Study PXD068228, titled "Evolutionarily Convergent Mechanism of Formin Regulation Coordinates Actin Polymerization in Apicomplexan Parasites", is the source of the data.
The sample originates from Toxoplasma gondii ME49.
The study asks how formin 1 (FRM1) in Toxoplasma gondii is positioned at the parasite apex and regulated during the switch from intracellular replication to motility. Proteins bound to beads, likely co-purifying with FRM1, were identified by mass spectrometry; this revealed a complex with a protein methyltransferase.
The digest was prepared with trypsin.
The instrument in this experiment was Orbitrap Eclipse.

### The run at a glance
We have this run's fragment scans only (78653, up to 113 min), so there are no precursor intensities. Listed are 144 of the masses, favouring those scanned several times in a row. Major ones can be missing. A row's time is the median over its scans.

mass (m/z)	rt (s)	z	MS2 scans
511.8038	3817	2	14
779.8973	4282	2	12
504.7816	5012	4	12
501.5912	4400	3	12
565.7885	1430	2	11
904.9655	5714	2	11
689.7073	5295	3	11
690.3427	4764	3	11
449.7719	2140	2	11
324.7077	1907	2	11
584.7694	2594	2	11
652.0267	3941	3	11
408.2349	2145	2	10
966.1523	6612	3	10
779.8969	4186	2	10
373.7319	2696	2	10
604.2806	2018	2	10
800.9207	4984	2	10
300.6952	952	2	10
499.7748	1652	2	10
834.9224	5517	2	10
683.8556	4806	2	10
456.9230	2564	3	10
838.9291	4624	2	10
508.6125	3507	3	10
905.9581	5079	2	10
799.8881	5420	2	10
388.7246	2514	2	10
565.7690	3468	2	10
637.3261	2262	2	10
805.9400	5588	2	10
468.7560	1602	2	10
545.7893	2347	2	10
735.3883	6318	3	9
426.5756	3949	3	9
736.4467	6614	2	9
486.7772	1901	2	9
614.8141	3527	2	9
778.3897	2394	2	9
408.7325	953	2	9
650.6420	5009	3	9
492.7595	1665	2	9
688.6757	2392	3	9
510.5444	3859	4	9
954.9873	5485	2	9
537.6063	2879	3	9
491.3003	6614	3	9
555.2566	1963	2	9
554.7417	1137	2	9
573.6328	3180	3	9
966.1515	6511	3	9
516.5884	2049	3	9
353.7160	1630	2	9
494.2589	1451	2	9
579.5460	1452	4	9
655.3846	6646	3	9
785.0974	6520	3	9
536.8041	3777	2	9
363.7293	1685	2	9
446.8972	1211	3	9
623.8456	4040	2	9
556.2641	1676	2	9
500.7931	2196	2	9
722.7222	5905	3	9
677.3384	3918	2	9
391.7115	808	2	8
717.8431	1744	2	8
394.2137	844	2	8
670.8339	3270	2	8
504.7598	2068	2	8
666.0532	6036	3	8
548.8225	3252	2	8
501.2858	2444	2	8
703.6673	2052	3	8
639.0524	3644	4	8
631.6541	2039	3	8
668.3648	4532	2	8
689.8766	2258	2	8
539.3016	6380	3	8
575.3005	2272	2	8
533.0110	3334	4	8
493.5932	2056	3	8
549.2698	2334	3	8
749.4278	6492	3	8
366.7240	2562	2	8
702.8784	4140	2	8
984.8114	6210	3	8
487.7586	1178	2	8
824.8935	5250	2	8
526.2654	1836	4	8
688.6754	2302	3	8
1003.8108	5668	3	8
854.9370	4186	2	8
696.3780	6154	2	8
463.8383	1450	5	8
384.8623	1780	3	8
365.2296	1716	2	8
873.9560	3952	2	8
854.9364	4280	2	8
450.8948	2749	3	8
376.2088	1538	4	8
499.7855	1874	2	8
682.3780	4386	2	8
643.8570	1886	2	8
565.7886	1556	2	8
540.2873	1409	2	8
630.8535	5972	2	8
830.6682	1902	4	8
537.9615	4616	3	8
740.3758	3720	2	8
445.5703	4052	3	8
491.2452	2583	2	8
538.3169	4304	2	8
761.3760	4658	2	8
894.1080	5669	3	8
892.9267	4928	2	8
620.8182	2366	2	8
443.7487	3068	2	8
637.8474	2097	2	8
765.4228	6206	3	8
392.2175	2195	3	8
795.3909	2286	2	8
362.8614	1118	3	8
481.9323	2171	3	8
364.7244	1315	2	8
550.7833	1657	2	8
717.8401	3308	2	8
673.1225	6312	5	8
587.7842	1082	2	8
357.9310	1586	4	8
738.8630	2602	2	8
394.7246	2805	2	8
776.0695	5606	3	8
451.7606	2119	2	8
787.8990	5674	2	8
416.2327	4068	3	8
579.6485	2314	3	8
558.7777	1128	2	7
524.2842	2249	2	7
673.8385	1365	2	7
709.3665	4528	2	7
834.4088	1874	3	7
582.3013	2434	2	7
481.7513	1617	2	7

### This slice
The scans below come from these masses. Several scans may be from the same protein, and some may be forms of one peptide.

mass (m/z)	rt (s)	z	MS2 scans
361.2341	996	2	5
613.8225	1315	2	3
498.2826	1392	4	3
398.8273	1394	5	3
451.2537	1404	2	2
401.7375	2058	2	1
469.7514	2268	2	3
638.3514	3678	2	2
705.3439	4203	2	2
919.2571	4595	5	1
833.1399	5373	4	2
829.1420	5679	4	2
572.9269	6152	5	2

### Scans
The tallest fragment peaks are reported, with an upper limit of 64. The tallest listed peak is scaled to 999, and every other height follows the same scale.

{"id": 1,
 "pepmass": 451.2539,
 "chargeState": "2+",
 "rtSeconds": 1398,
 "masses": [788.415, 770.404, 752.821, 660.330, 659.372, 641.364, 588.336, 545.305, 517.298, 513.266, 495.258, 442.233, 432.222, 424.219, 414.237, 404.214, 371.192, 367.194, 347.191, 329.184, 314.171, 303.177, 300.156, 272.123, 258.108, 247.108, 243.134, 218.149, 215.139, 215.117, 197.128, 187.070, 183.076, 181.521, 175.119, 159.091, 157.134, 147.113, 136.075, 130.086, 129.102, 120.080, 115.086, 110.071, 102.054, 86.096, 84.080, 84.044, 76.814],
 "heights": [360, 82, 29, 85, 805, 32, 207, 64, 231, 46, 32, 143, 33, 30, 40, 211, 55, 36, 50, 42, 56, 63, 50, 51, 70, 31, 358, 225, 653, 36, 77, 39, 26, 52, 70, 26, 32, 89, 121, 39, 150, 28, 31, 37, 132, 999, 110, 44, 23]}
Hits: {"IEAAVEAAK": 0.90}
Assignments:
86.096 → immonium L/I
659.372 → y7
215.139 → a2
788.415 → y8
243.134 → b2
517.298 → y5
218.149 → y2
588.336 → y6
129.102 → y1-H2O
102.054 → immonium E
84.080 → immonium K-NH3
147.113 → y1
770.404 → y8-H2O
314.171 → b3
371.192 → internal-EAAV
272.123 → internal-EAA
300.156 → internal-AVE
84.044 → immonium E-H2O
130.086 → y1-NH3
367.194 → b4-H2O
641.364 → y7-H2O

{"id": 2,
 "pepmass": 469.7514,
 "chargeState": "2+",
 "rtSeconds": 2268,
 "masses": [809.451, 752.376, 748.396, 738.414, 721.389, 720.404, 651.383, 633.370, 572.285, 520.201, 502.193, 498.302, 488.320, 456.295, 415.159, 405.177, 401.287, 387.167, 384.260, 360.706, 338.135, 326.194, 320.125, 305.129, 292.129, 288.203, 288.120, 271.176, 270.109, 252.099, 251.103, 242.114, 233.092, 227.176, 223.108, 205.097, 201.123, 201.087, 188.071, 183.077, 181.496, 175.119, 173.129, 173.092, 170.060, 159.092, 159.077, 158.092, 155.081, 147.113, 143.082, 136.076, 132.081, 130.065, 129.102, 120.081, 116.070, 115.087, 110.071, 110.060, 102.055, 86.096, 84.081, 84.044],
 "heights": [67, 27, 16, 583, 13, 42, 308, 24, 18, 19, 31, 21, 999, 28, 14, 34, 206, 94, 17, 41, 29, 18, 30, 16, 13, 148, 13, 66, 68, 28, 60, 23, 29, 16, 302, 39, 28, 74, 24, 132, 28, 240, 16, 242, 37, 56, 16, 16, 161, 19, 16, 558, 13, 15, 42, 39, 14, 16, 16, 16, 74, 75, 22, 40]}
Hits: not identified

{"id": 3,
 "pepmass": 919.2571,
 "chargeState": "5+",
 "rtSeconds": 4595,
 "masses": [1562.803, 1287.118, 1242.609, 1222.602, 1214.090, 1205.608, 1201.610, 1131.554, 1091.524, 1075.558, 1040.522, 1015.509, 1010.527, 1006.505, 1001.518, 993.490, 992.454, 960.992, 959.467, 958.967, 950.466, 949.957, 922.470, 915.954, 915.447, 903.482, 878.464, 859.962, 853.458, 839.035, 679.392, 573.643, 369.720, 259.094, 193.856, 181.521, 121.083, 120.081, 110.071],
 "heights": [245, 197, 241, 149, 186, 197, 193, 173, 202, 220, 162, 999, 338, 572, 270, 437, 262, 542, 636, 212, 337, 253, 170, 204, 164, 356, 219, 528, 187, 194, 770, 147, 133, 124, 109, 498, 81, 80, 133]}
Hits: {"LEM(ox)FALIEQEEQLDVSTVAC(cam)AWVYFERLVQM(ox)GAVDKSVR": 0.25, "LTEASLAGSQVTMIDTHYLPFFSALAWYFPGDLDMRVAVMK": 0.05}
Assignments, taking the likeliest candidate:
1001.518 → y26³⁺
1242.609 → y21-NH3²⁺
1091.524 → b9
1205.608 → y11
120.081 → immonium F

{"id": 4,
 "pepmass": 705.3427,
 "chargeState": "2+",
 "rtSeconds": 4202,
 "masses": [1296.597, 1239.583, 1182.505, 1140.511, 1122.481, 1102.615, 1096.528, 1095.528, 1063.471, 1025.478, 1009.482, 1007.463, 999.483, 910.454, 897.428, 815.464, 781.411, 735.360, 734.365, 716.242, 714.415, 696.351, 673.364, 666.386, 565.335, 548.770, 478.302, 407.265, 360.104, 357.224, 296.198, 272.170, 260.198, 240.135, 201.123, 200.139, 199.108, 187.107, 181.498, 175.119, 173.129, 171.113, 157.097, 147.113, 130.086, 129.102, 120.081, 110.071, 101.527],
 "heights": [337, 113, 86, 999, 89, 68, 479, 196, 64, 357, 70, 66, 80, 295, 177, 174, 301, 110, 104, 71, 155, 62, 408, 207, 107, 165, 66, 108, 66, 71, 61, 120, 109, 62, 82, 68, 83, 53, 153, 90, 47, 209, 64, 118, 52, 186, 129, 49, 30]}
Hits: {"LGVDDEDTSAFLK": 0.99}
Assignments:
1140.511 → y10
1025.478 → y9
1296.597 → y12
781.411 → y7
910.454 → y8
171.113 → b2
666.386 → y6
129.102 → y1-H2O
120.081 → immonium F
147.113 → y1
1239.583 → y11
260.198 → y2
407.265 → y3
565.335 → y5
1007.463 → y9-H2O
360.104 → internal-DDE
478.302 → y4
157.097 → internal-GV
130.086 → y1-NH3

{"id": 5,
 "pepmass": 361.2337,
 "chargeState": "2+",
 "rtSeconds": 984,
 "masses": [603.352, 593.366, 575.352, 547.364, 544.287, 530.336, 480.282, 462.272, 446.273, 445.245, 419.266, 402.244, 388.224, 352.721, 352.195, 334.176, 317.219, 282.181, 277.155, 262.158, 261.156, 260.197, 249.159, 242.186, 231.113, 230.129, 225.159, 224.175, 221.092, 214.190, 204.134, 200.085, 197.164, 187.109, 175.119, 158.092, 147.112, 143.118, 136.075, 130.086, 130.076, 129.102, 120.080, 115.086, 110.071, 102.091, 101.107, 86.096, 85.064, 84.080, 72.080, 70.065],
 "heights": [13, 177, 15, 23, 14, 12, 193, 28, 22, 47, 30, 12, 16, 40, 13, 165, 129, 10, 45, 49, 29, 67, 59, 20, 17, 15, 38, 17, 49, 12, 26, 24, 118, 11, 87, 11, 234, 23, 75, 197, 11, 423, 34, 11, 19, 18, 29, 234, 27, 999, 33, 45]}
Hits: unassigned

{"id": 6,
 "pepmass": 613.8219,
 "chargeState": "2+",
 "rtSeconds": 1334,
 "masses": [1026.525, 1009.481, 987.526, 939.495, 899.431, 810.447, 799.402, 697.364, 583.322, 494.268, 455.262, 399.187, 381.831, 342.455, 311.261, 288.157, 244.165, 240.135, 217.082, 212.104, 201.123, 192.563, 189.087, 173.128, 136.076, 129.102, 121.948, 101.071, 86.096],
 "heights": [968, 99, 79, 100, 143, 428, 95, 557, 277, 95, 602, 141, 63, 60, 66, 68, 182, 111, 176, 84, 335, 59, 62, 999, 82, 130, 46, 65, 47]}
Hits: {"TVSEINGAPNPK": 0.99}
Assignments:
173.128 → a2
1026.525 → y10
455.262 → y4
697.364 → y7
810.447 → y8
201.123 → b2
583.322 → y6
244.165 → y2
217.082 → internal-SE
399.187 → b4-H2O
129.102 → y1-H2O
939.495 → y9
212.104 → internal-PN
288.157 → b3
189.087 → internal-SE-CO
86.096 → immonium L/I

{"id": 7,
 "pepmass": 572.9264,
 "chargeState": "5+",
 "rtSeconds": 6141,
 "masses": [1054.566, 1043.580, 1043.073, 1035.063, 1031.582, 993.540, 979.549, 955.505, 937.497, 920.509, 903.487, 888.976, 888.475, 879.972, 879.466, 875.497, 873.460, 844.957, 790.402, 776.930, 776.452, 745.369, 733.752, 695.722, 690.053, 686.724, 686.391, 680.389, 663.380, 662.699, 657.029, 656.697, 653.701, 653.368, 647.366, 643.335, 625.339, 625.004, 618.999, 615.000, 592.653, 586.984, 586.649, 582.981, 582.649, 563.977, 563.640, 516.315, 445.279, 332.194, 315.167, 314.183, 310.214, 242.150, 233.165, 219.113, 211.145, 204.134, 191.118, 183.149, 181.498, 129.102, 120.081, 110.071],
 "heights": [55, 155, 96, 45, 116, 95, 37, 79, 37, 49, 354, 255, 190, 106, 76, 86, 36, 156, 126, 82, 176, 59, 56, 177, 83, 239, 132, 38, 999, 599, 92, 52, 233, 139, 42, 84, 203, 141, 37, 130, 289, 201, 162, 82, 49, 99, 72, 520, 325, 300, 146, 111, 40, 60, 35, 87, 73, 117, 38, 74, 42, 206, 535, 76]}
Hits: {"QRPNFFIKPYIFHSPLVIFALQGK": 0.99}
Assignments:
663.380 → y6
662.699 → b16³⁺
120.081 → immonium F
516.315 → y5
903.487 → b7
445.279 → y4
332.194 → y3
592.653 → b14³⁺
888.976 → b14²⁺ M+1
129.102 → y1-H2O
625.339 → b15³⁺ M+1
888.475 → b14²⁺
695.722 → b17³⁺
844.957 → b13²⁺
1043.580 → b17²⁺ M+1
315.167 → y3-NH3
625.004 → b15³⁺
790.402 → b6
204.134 → y2
1031.582 → b8
314.183 → y3-H2O
879.972 → b14-NH3²⁺
563.977 → b13³⁺ M+1
1043.073 → b17²⁺
993.540 → b16²⁺
219.113 → internal-FA
875.497 → a7
643.335 → b5
879.466 → b14-H2O²⁺
110.071 → immonium H
183.149 → internal-PL-CO
211.145 → internal-PL
563.640 → b13³⁺
242.150 → internal-LQ
745.369 → internal-PYIFHS
310.214 → internal-PLV
191.118 → internal-FA-CO

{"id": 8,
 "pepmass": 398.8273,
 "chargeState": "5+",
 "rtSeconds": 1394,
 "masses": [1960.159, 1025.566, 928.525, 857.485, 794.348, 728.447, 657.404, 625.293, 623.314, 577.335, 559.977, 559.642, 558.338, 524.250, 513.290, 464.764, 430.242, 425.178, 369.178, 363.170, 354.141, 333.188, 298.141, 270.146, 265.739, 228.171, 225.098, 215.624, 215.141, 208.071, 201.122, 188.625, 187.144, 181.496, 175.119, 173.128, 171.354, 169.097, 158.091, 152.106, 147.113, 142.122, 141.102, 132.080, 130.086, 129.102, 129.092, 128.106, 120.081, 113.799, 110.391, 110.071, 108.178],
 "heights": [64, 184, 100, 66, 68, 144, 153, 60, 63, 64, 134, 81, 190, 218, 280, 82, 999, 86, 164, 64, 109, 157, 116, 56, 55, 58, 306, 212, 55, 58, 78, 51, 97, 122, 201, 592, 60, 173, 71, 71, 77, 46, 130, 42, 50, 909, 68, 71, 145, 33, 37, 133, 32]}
Hits: {"LTVSHEAVKPAEAVKPASR": 0.99}
Assignments:
430.242 → y4
173.128 → internal-TV-CO
225.098 → internal-SH
513.290 → y10²⁺
215.624 → y4²⁺
175.119 → y1
558.338 → y5
1025.566 → y10
169.097 → internal-PA
369.178 → internal-PAEA
333.188 → y3
657.404 → y6
728.447 → y7
559.977 → y16³⁺ M+1
110.071 → immonium H
141.102 → internal-PA-CO
298.141 → internal-PAE
354.141 → internal-SHE
928.525 → y9
187.144 → a2
425.178 → internal-SHEA
464.764 → y9²⁺
559.642 → y16³⁺
201.122 → internal-TV
158.091 → y1-NH3
857.485 → y8
577.335 → y11²⁺
228.171 → internal-VK
215.141 → b2

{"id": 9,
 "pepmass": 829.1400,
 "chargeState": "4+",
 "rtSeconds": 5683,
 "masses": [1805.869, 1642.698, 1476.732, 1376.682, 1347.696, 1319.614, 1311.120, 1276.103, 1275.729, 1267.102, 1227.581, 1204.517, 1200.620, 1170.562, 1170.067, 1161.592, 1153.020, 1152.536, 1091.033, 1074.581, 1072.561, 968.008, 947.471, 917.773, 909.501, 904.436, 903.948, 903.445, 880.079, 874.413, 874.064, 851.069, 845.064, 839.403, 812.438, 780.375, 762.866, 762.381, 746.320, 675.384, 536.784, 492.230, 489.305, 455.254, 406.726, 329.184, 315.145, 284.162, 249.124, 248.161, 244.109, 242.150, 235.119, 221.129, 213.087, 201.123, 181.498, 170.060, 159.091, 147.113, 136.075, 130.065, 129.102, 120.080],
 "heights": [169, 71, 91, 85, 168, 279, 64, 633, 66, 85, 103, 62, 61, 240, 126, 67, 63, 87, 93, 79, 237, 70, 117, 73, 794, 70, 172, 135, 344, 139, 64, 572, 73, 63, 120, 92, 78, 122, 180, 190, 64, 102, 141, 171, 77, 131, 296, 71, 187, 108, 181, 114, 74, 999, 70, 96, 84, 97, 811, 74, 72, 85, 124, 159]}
Hits: {"TFWGALSPDGTSC(cam)KPTMEFQYPHWLQTK": 0.99}
Assignments:
221.129 → a2
159.091 → immonium W
909.501 → y7
1276.103 → y21²⁺
851.069 → y21³⁺
880.079 → y22³⁺
315.145 → internal-WGA
1319.614 → y22²⁺
1170.562 → y19²⁺ M+1
1072.561 → y8
675.384 → y5
249.124 → b2
244.109 → internal-WG
903.948 → y14²⁺ M+1
455.254 → y7²⁺
1805.869 → y14
1347.696 → y10
120.080 → immonium F
489.305 → y4
903.445 → y14²⁺
329.184 → internal-GALS
1170.067 → y19²⁺
129.102 → y1-H2O
812.438 → y6
242.150 → internal-LQ
248.161 → y2
1227.581 → y20²⁺
492.230 → b4
201.123 → internal-LS
1091.033 → y17²⁺
780.375 → y19³⁺
1476.732 → y11
1267.102 → y21-H2O²⁺
406.726 → y6²⁺
147.113 → y1
235.119 → internal-PH
917.773 → y23³⁺
136.075 → immonium Y
213.087 → internal-PD
1311.120 → y22-NH3²⁺
536.784 → y8²⁺
1200.620 → y9

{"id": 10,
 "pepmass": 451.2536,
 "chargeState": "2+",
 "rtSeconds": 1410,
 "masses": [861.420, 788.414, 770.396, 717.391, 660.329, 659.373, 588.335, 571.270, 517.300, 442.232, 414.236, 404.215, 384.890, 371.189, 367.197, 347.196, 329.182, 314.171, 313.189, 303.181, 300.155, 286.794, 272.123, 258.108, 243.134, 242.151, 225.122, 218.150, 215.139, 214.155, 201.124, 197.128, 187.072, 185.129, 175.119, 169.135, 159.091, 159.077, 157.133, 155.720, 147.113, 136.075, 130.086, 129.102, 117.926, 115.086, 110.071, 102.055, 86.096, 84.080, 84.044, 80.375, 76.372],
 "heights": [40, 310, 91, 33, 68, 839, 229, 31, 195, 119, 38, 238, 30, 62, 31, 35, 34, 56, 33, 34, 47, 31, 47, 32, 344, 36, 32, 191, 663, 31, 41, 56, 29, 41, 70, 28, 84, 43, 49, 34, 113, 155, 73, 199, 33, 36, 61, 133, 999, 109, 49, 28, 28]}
Same precursor as scan 1 and at about the same time. Recurring here: that scan's b2, b3, y1, y2, y5, y6, y7 and y8.
Hits: {"IEAAVEAAK": 0.95}
Assignments:
86.096 → immonium L/I
659.373 → y7
215.139 → a2
243.134 → b2
788.414 → y8
588.335 → y6
129.102 → y1-H2O
517.300 → y5
218.150 → y2
102.055 → immonium E
147.113 → y1
84.080 → immonium K-NH3
130.086 → y1-NH3
314.171 → b3
84.044 → immonium E-H2O
272.123 → internal-EAA
300.155 → internal-AVE
201.124 → y2-NH3
242.151 → internal-AAV
225.122 → b2-H2O
367.197 → b4-H2O

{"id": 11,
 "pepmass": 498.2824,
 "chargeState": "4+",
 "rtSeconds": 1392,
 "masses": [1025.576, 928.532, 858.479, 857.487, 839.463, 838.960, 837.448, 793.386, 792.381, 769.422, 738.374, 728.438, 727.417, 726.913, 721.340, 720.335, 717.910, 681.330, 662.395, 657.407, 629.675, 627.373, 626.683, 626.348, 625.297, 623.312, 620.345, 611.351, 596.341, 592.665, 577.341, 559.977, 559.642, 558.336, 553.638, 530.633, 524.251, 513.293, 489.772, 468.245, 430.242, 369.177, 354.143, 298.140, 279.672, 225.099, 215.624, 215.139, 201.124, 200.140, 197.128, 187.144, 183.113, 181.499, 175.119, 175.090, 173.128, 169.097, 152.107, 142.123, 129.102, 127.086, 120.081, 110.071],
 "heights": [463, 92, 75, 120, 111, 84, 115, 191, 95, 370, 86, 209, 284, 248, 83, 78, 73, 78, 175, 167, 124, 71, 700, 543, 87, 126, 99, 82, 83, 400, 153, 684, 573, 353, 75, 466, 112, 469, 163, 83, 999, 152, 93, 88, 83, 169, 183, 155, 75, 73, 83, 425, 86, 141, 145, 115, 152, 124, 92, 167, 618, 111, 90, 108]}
The same neutral mass as scan 8, in a different charge state and at about the same time. Recurring here: that scan's y5, y6, y7, y8, y10, y10²⁺, y11²⁺ and y16³⁺.
Hits: {"LTVSHEAVKPAEAVKPASR": 0.99}
Assignments:
430.242 → y4
626.683 → y18³⁺ M+1
559.977 → y16³⁺ M+1
559.642 → y16³⁺
626.348 → y18³⁺
513.293 → y10²⁺
530.633 → y15³⁺
1025.576 → y10
187.144 → a2
592.665 → y17³⁺
558.336 → y5
727.417 → y14²⁺ M+1
726.913 → y14²⁺
728.438 → y7
215.624 → y4²⁺
662.395 → y13²⁺
225.099 → internal-SH
657.407 → y6
215.139 → b2
577.341 → y11²⁺
369.177 → internal-PAEA
173.128 → internal-TV-CO
175.119 → y1
169.097 → internal-PA
857.487 → y8
837.448 → b8
839.463 → y16²⁺ M+1
110.071 → immonium H
354.143 → internal-SHE
298.140 → internal-PAE
738.374 → b7
183.113 → internal-TV-H2O
838.960 → y16²⁺
596.341 → internal-PAEAVK
279.672 → y5²⁺
468.245 → internal-PAEAV
197.128 → b2-H2O
201.124 → internal-TV
717.910 → y14-H2O²⁺

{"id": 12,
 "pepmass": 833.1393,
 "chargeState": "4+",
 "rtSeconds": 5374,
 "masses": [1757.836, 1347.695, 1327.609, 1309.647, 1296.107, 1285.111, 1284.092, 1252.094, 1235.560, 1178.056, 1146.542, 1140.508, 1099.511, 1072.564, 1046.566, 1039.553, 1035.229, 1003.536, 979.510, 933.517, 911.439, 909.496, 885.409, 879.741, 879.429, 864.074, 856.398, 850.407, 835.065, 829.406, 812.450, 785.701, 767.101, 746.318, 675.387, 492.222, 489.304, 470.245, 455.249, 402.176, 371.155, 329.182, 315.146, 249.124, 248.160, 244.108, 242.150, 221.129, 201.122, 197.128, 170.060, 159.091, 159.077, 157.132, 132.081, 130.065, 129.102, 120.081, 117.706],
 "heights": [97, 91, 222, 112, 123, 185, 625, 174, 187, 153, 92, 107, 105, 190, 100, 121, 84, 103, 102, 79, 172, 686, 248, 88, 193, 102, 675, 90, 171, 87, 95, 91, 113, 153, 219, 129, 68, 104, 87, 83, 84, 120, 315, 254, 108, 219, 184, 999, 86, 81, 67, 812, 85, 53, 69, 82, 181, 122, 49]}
Against scan 9, the neutral mass is about 16.00 Da heavier. Recurring here: scan 9's y2, y4, y5, y6, y7, y7²⁺, y8 and y10. Moved by the same mass, divided by the ion's charge: that scan's y14²⁺ to 911.439, y19²⁺ to 1178.056, y19³⁺ to 785.701, y20²⁺ to 1235.560, y21²⁺ to 1284.092.
Hits: {"TFWGALSPDGTSC(cam)KPTM(ox)EFQYPHWLQTK": 0.99}
Assignments:
221.129 → a2
159.091 → immonium W
909.496 → y7
856.398 → y21³⁺
1284.092 → y21²⁺
315.146 → internal-WGA
249.124 → b2
885.409 → y22³⁺
1327.609 → y22²⁺
675.387 → y5
244.108 → internal-WG
1072.564 → y8
1235.560 → y20²⁺
242.150 → internal-LQ
129.102 → y1-H2O
1252.094 → y21-CH4SO²⁺
911.439 → y14²⁺
1178.056 → y19²⁺
492.222 → b4
120.081 → immonium F
329.182 → internal-GALS
248.160 → y2
812.450 → y6
785.701 → y19³⁺
1347.695 → y10
455.249 → y7²⁺
159.077 → internal-GT
371.155 → internal-PDGT
489.304 → y4

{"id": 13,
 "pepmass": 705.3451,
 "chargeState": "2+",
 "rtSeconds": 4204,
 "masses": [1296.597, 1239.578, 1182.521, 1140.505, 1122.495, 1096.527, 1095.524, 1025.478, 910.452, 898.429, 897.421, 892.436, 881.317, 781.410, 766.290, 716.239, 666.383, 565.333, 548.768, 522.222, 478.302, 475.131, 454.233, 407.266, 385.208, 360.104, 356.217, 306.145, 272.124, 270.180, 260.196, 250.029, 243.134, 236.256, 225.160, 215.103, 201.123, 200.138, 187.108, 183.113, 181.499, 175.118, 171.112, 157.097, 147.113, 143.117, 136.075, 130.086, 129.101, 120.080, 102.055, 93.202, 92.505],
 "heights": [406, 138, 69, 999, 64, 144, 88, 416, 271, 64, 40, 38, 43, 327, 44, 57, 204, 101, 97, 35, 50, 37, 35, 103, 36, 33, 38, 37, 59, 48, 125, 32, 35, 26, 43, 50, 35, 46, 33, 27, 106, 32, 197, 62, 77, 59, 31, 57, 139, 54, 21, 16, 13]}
The same precursor as scan 4 and at about the same time. Recurring here: that scan's y5, y6, y7, y8, y9, y10, y11 and y12.
Hits: {"LGVDDEDTSAFLK": 0.99}
Assignments:
1140.505 → y10
1025.478 → y9
1296.597 → y12
781.410 → y7
910.452 → y8
666.383 → y6
171.112 → b2
129.101 → y1-H2O
1239.578 → y11
260.196 → y2
407.266 → y3
565.333 → y5
147.113 → y1
1122.495 → y10-H2O
157.097 → internal-GV
272.124 → internal-GVD
143.117 → a2
130.086 → y1-NH3
120.080 → immonium F
478.302 → y4
215.103 → internal-VD
270.180 → b3
892.436 → y8-H2O
306.145 → internal-SAF
475.131 → internal-DDED
385.208 → b4
187.108 → internal-VD-CO
360.104 → internal-DDE
102.055 → immonium E

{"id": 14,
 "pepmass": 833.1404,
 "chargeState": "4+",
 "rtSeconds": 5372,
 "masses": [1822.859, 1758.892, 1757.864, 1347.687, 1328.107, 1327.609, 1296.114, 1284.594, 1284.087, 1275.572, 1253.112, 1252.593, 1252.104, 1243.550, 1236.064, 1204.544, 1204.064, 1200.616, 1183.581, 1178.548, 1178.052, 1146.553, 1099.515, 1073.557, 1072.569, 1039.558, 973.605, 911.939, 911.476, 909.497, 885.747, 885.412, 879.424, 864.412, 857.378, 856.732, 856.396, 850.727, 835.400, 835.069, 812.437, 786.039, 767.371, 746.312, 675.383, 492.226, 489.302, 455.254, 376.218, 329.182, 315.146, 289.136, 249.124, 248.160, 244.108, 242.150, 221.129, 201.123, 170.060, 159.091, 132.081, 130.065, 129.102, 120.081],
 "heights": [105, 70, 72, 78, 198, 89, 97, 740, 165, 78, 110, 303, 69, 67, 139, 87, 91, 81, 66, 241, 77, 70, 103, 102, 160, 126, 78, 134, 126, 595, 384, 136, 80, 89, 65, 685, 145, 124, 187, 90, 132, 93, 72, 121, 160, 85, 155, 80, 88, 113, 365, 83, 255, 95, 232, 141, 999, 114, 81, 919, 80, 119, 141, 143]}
Same precursor as scan 12 and at about the same time. Shared peaks include that scan's y7²⁺, y8, y10, y19²⁺, y21²⁺, y21³⁺, y22²⁺ and y22³⁺.
Hits: {"TFWGALSPDGTSC(cam)KPTM(ox)EFQYPHWLQTK": 0.99}
Assignments:
221.129 → a2
159.091 → immonium W
909.497 → y7
885.747 → y22³⁺ M+1
315.146 → internal-WGA
249.124 → b2
244.108 → internal-WG
1328.107 → b23²⁺
1284.087 → y21²⁺
1072.569 → y8
675.383 → y5
489.302 → y4
856.396 → y21³⁺
120.081 → immonium F
242.150 → internal-LQ
129.102 → y1-H2O
885.412 → y22³⁺
812.437 → y6
201.123 → internal-LS
329.182 → internal-GALS
248.160 → y2
1327.609 → y22²⁺
376.218 → y3
492.226 → b4
289.136 → internal-C(cam)K
1200.616 → y9
455.254 → y7²⁺
1347.687 → y10
1275.572 → y21-NH3²⁺
1178.052 → y19²⁺
1757.864 → y14-CH4SO
1183.581 → y9-NH3

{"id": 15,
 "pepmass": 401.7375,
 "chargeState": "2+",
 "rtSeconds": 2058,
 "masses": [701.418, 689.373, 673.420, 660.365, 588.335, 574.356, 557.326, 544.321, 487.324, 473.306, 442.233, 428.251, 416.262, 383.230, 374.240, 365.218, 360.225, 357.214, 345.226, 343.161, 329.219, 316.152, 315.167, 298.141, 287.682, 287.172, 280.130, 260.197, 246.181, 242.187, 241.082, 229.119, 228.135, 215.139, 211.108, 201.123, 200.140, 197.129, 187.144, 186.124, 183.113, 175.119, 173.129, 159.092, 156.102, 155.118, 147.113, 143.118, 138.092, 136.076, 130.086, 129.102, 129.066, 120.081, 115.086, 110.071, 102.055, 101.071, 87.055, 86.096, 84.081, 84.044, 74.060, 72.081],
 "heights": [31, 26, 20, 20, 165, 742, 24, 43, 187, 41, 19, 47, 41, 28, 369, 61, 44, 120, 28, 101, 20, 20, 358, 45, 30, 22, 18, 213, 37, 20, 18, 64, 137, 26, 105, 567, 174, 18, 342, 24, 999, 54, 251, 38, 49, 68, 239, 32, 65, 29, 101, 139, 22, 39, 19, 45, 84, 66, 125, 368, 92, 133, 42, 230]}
Hits: {"EVSLNIK": 0.99}
Assignments:
574.356 → y5
201.123 → a2
374.240 → y3
86.096 → immonium L/I
315.167 → internal-SLN
147.113 → y1
72.081 → immonium V
260.197 → y2
487.324 → y4
200.140 → internal-LN-CO
129.102 → y1-H2O
228.135 → internal-LN
84.044 → immonium E-H2O
87.055 → immonium N
357.214 → y3-NH3
211.108 → b2-H2O
130.086 → y1-NH3
84.081 → immonium K-NH3
102.055 → a1
229.119 → b2
428.251 → internal-SLNI
298.141 → b3-H2O
287.682 → y5²⁺
557.326 → y5-NH3
316.152 → b3
242.187 → y2-H2O
673.420 → y6

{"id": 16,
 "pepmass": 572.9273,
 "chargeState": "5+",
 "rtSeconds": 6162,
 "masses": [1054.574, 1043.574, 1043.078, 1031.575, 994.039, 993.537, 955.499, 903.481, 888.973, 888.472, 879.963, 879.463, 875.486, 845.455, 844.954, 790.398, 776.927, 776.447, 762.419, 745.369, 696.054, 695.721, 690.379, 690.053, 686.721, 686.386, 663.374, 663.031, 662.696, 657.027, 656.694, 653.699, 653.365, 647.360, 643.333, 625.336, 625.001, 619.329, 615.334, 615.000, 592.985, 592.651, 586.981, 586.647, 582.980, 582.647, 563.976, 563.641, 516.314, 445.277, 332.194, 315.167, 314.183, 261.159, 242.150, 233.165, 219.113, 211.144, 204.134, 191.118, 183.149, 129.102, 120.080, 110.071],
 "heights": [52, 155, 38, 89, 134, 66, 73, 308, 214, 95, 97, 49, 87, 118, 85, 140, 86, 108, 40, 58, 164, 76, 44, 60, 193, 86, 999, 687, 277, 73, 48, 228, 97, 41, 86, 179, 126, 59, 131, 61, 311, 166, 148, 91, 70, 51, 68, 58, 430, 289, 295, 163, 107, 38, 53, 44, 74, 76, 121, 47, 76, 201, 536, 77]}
The same precursor as scan 7 and at about the same time. Recurring here: that scan's b16³⁺, b17²⁺, b17³⁺, y2, y3, y4, y5 and y6.
Hits: {"QRPNFFIKPYIFHSPLVIFALQGK": 0.99}
Assignments:
663.374 → y6
120.080 → immonium F
516.314 → y5
592.985 → b14³⁺ M+1
903.481 → b7
332.194 → y3
445.277 → y4
662.696 → b16³⁺
129.102 → y1-H2O
625.336 → b15³⁺ M+1
592.651 → b14³⁺
696.054 → b17³⁺ M+1
315.167 → y3-NH3
790.398 → b6
994.039 → b16²⁺ M+1
615.334 → a5
625.001 → b15³⁺
204.134 → y2
845.455 → b13²⁺ M+1
776.447 → y14-H2O²⁺
314.183 → y3-H2O
879.963 → b14-NH3²⁺
888.472 → b14²⁺
1031.575 → b8
875.486 → a7
643.333 → b5
844.954 → b13²⁺
110.071 → immonium H
183.149 → internal-PL-CO
695.721 → b17³⁺
211.144 → internal-PL
219.113 → internal-FA
563.976 → b13³⁺ M+1
993.537 → b16²⁺
745.369 → internal-PYIFHS
563.641 → b13³⁺
242.150 → internal-LQ
879.463 → b14-H2O²⁺
191.118 → internal-FA-CO
233.165 → internal-FI-CO
1043.078 → b17²⁺
261.159 → internal-FI

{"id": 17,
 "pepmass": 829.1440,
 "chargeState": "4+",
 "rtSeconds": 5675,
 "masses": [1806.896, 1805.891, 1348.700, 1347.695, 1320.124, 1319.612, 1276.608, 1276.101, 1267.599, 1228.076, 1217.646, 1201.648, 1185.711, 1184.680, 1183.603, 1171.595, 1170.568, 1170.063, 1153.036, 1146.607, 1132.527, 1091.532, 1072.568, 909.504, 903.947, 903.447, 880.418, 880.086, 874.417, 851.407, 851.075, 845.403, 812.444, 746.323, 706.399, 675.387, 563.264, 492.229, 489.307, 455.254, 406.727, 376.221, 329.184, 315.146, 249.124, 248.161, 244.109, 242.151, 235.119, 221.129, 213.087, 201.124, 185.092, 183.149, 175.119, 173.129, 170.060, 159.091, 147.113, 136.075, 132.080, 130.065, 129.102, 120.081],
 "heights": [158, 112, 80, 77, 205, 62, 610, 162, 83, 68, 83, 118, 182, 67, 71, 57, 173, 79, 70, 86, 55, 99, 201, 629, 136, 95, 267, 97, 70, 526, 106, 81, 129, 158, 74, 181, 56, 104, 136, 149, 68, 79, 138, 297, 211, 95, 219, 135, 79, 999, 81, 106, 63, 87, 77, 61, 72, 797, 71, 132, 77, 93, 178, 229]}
Same precursor as scan 9 and at about the same time. The peaks in common include that scan's y10, y14, y14²⁺, y19²⁺, y21²⁺, y21³⁺, y22²⁺ and y22³⁺.
Hits: {"TFWGALSPDGTSC(cam)KPTMEFQYPHWLQTK": 0.99}
Assignments:
221.129 → a2
159.091 → immonium W
909.504 → y7
315.146 → internal-WGA
880.418 → b23³⁺
120.081 → immonium F
244.109 → internal-WG
249.124 → b2
1072.568 → y8
675.387 → y5
129.102 → y1-H2O
1170.568 → y19²⁺ M+1
1276.101 → y21²⁺
1806.896 → y14 M+1
455.254 → y7²⁺
329.184 → internal-GALS
489.307 → y4
903.947 → y14²⁺ M+1
242.151 → internal-LQ
136.075 → immonium Y
812.444 → y6
1805.891 → y14
851.075 → y21³⁺
201.124 → internal-LS
492.229 → b4
880.086 → y22³⁺
903.447 → y14²⁺
248.161 → y2
1267.599 → y21-NH3²⁺
845.403 → b16-NH3²⁺
213.087 → internal-PD
1348.700 → y10 M+1
376.221 → y3
235.119 → internal-PH
1170.063 → y19²⁺
1347.695 → y10
147.113 → y1
1183.603 → y9-NH3
406.727 → y6²⁺
185.092 → internal-SP
1319.612 → y22²⁺
173.129 → internal-LS-CO
563.264 → b5
1132.527 → y18-H2O²⁺

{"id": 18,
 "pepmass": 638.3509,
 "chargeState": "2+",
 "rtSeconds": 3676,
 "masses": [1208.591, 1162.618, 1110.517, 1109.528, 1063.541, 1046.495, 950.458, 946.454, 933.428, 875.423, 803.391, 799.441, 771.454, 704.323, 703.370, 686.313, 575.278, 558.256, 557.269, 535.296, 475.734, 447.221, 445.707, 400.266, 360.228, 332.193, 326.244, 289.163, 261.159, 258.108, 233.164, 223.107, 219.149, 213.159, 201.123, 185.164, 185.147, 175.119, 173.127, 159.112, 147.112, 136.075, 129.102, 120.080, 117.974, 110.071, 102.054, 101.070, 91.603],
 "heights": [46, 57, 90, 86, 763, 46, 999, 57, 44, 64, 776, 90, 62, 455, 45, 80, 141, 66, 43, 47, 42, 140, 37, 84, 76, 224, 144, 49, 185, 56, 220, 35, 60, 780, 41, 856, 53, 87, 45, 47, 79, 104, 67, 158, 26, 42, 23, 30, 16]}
Hits: {"LVIFVEQDGQK": 0.99}
Assignments:
950.458 → y8
185.164 → a2
213.159 → b2
803.391 → y7
1063.541 → y9
704.323 → y6
332.193 → y3
233.164 → internal-IF-CO
261.159 → internal-IF
120.080 → immonium F
326.244 → b3
575.278 → y5
447.221 → y4
686.313 → y6-H2O
147.112 → y1
360.228 → internal-VIF
129.102 → y1-H2O
558.256 → y5-NH3
1162.618 → y10
258.108 → internal-EQ
933.428 → y8-NH3
557.269 → y5-H2O
475.734 → y8²⁺
101.070 → immonium Q
102.054 → immonium E

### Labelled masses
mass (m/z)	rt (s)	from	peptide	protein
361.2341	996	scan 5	unlabelled	-
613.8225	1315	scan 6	TVSEINGAPNPK	RON8
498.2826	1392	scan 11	LTVSHEAVKPAEAVKPASR	ER membrane protein complex subunit 7 beta-sandwich domain-containing protein (S8F3U7)
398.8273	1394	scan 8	LTVSHEAVKPAEAVKPASR	ER membrane protein complex subunit 7 beta-sandwich domain-containing protein (S8F3U7)
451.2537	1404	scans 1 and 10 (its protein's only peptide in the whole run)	IEAAVEAAK	GRA10 (rests on one peptide)
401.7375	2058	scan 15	EVSLNIK	RON8
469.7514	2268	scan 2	unlabelled	-
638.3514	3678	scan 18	LVIFVEQDGQK	RON8
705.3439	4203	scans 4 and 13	LGVDDEDTSAFLK	ER membrane protein complex subunit 7 beta-sandwich domain-containing protein (S8F3U7)
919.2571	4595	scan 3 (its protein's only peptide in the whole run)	LEM(ox)FALIEQEEQLDVSTVAC(cam)AWVYFERLVQM(ox)GAVDKSVR (only a guess)	Cyclin dependent kinase binding protein (S8GHR7), if the peptide is right (rests on one peptide)
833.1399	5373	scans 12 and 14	TFWGALSPDGTSC(cam)KPTM(ox)EFQYPHWLQTK	RON8
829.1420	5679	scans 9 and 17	TFWGALSPDGTSC(cam)KPTMEFQYPHWLQTK	RON8
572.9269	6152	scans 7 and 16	QRPNFFIKPYIFHSPLVIFALQGK	RON8

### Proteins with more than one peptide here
- Scans 4, 8, 11 and 13: 2 peptides of ER membrane protein complex subunit 7 beta-sandwich domain-containing protein (TGME49_243390, S8F3U7). These scans cover residues 169-187 and 311-323 of its 337 residues.
- Scans 6, 7, 9, 12, 14, 15, 16, 17 and 18: 5 peptides of Rhoptry neck protein RON8 (RON8, S8F1T4). These scans cover residues 2738-2760, 2797-2824 and 2841-2871 of its 2980 residues.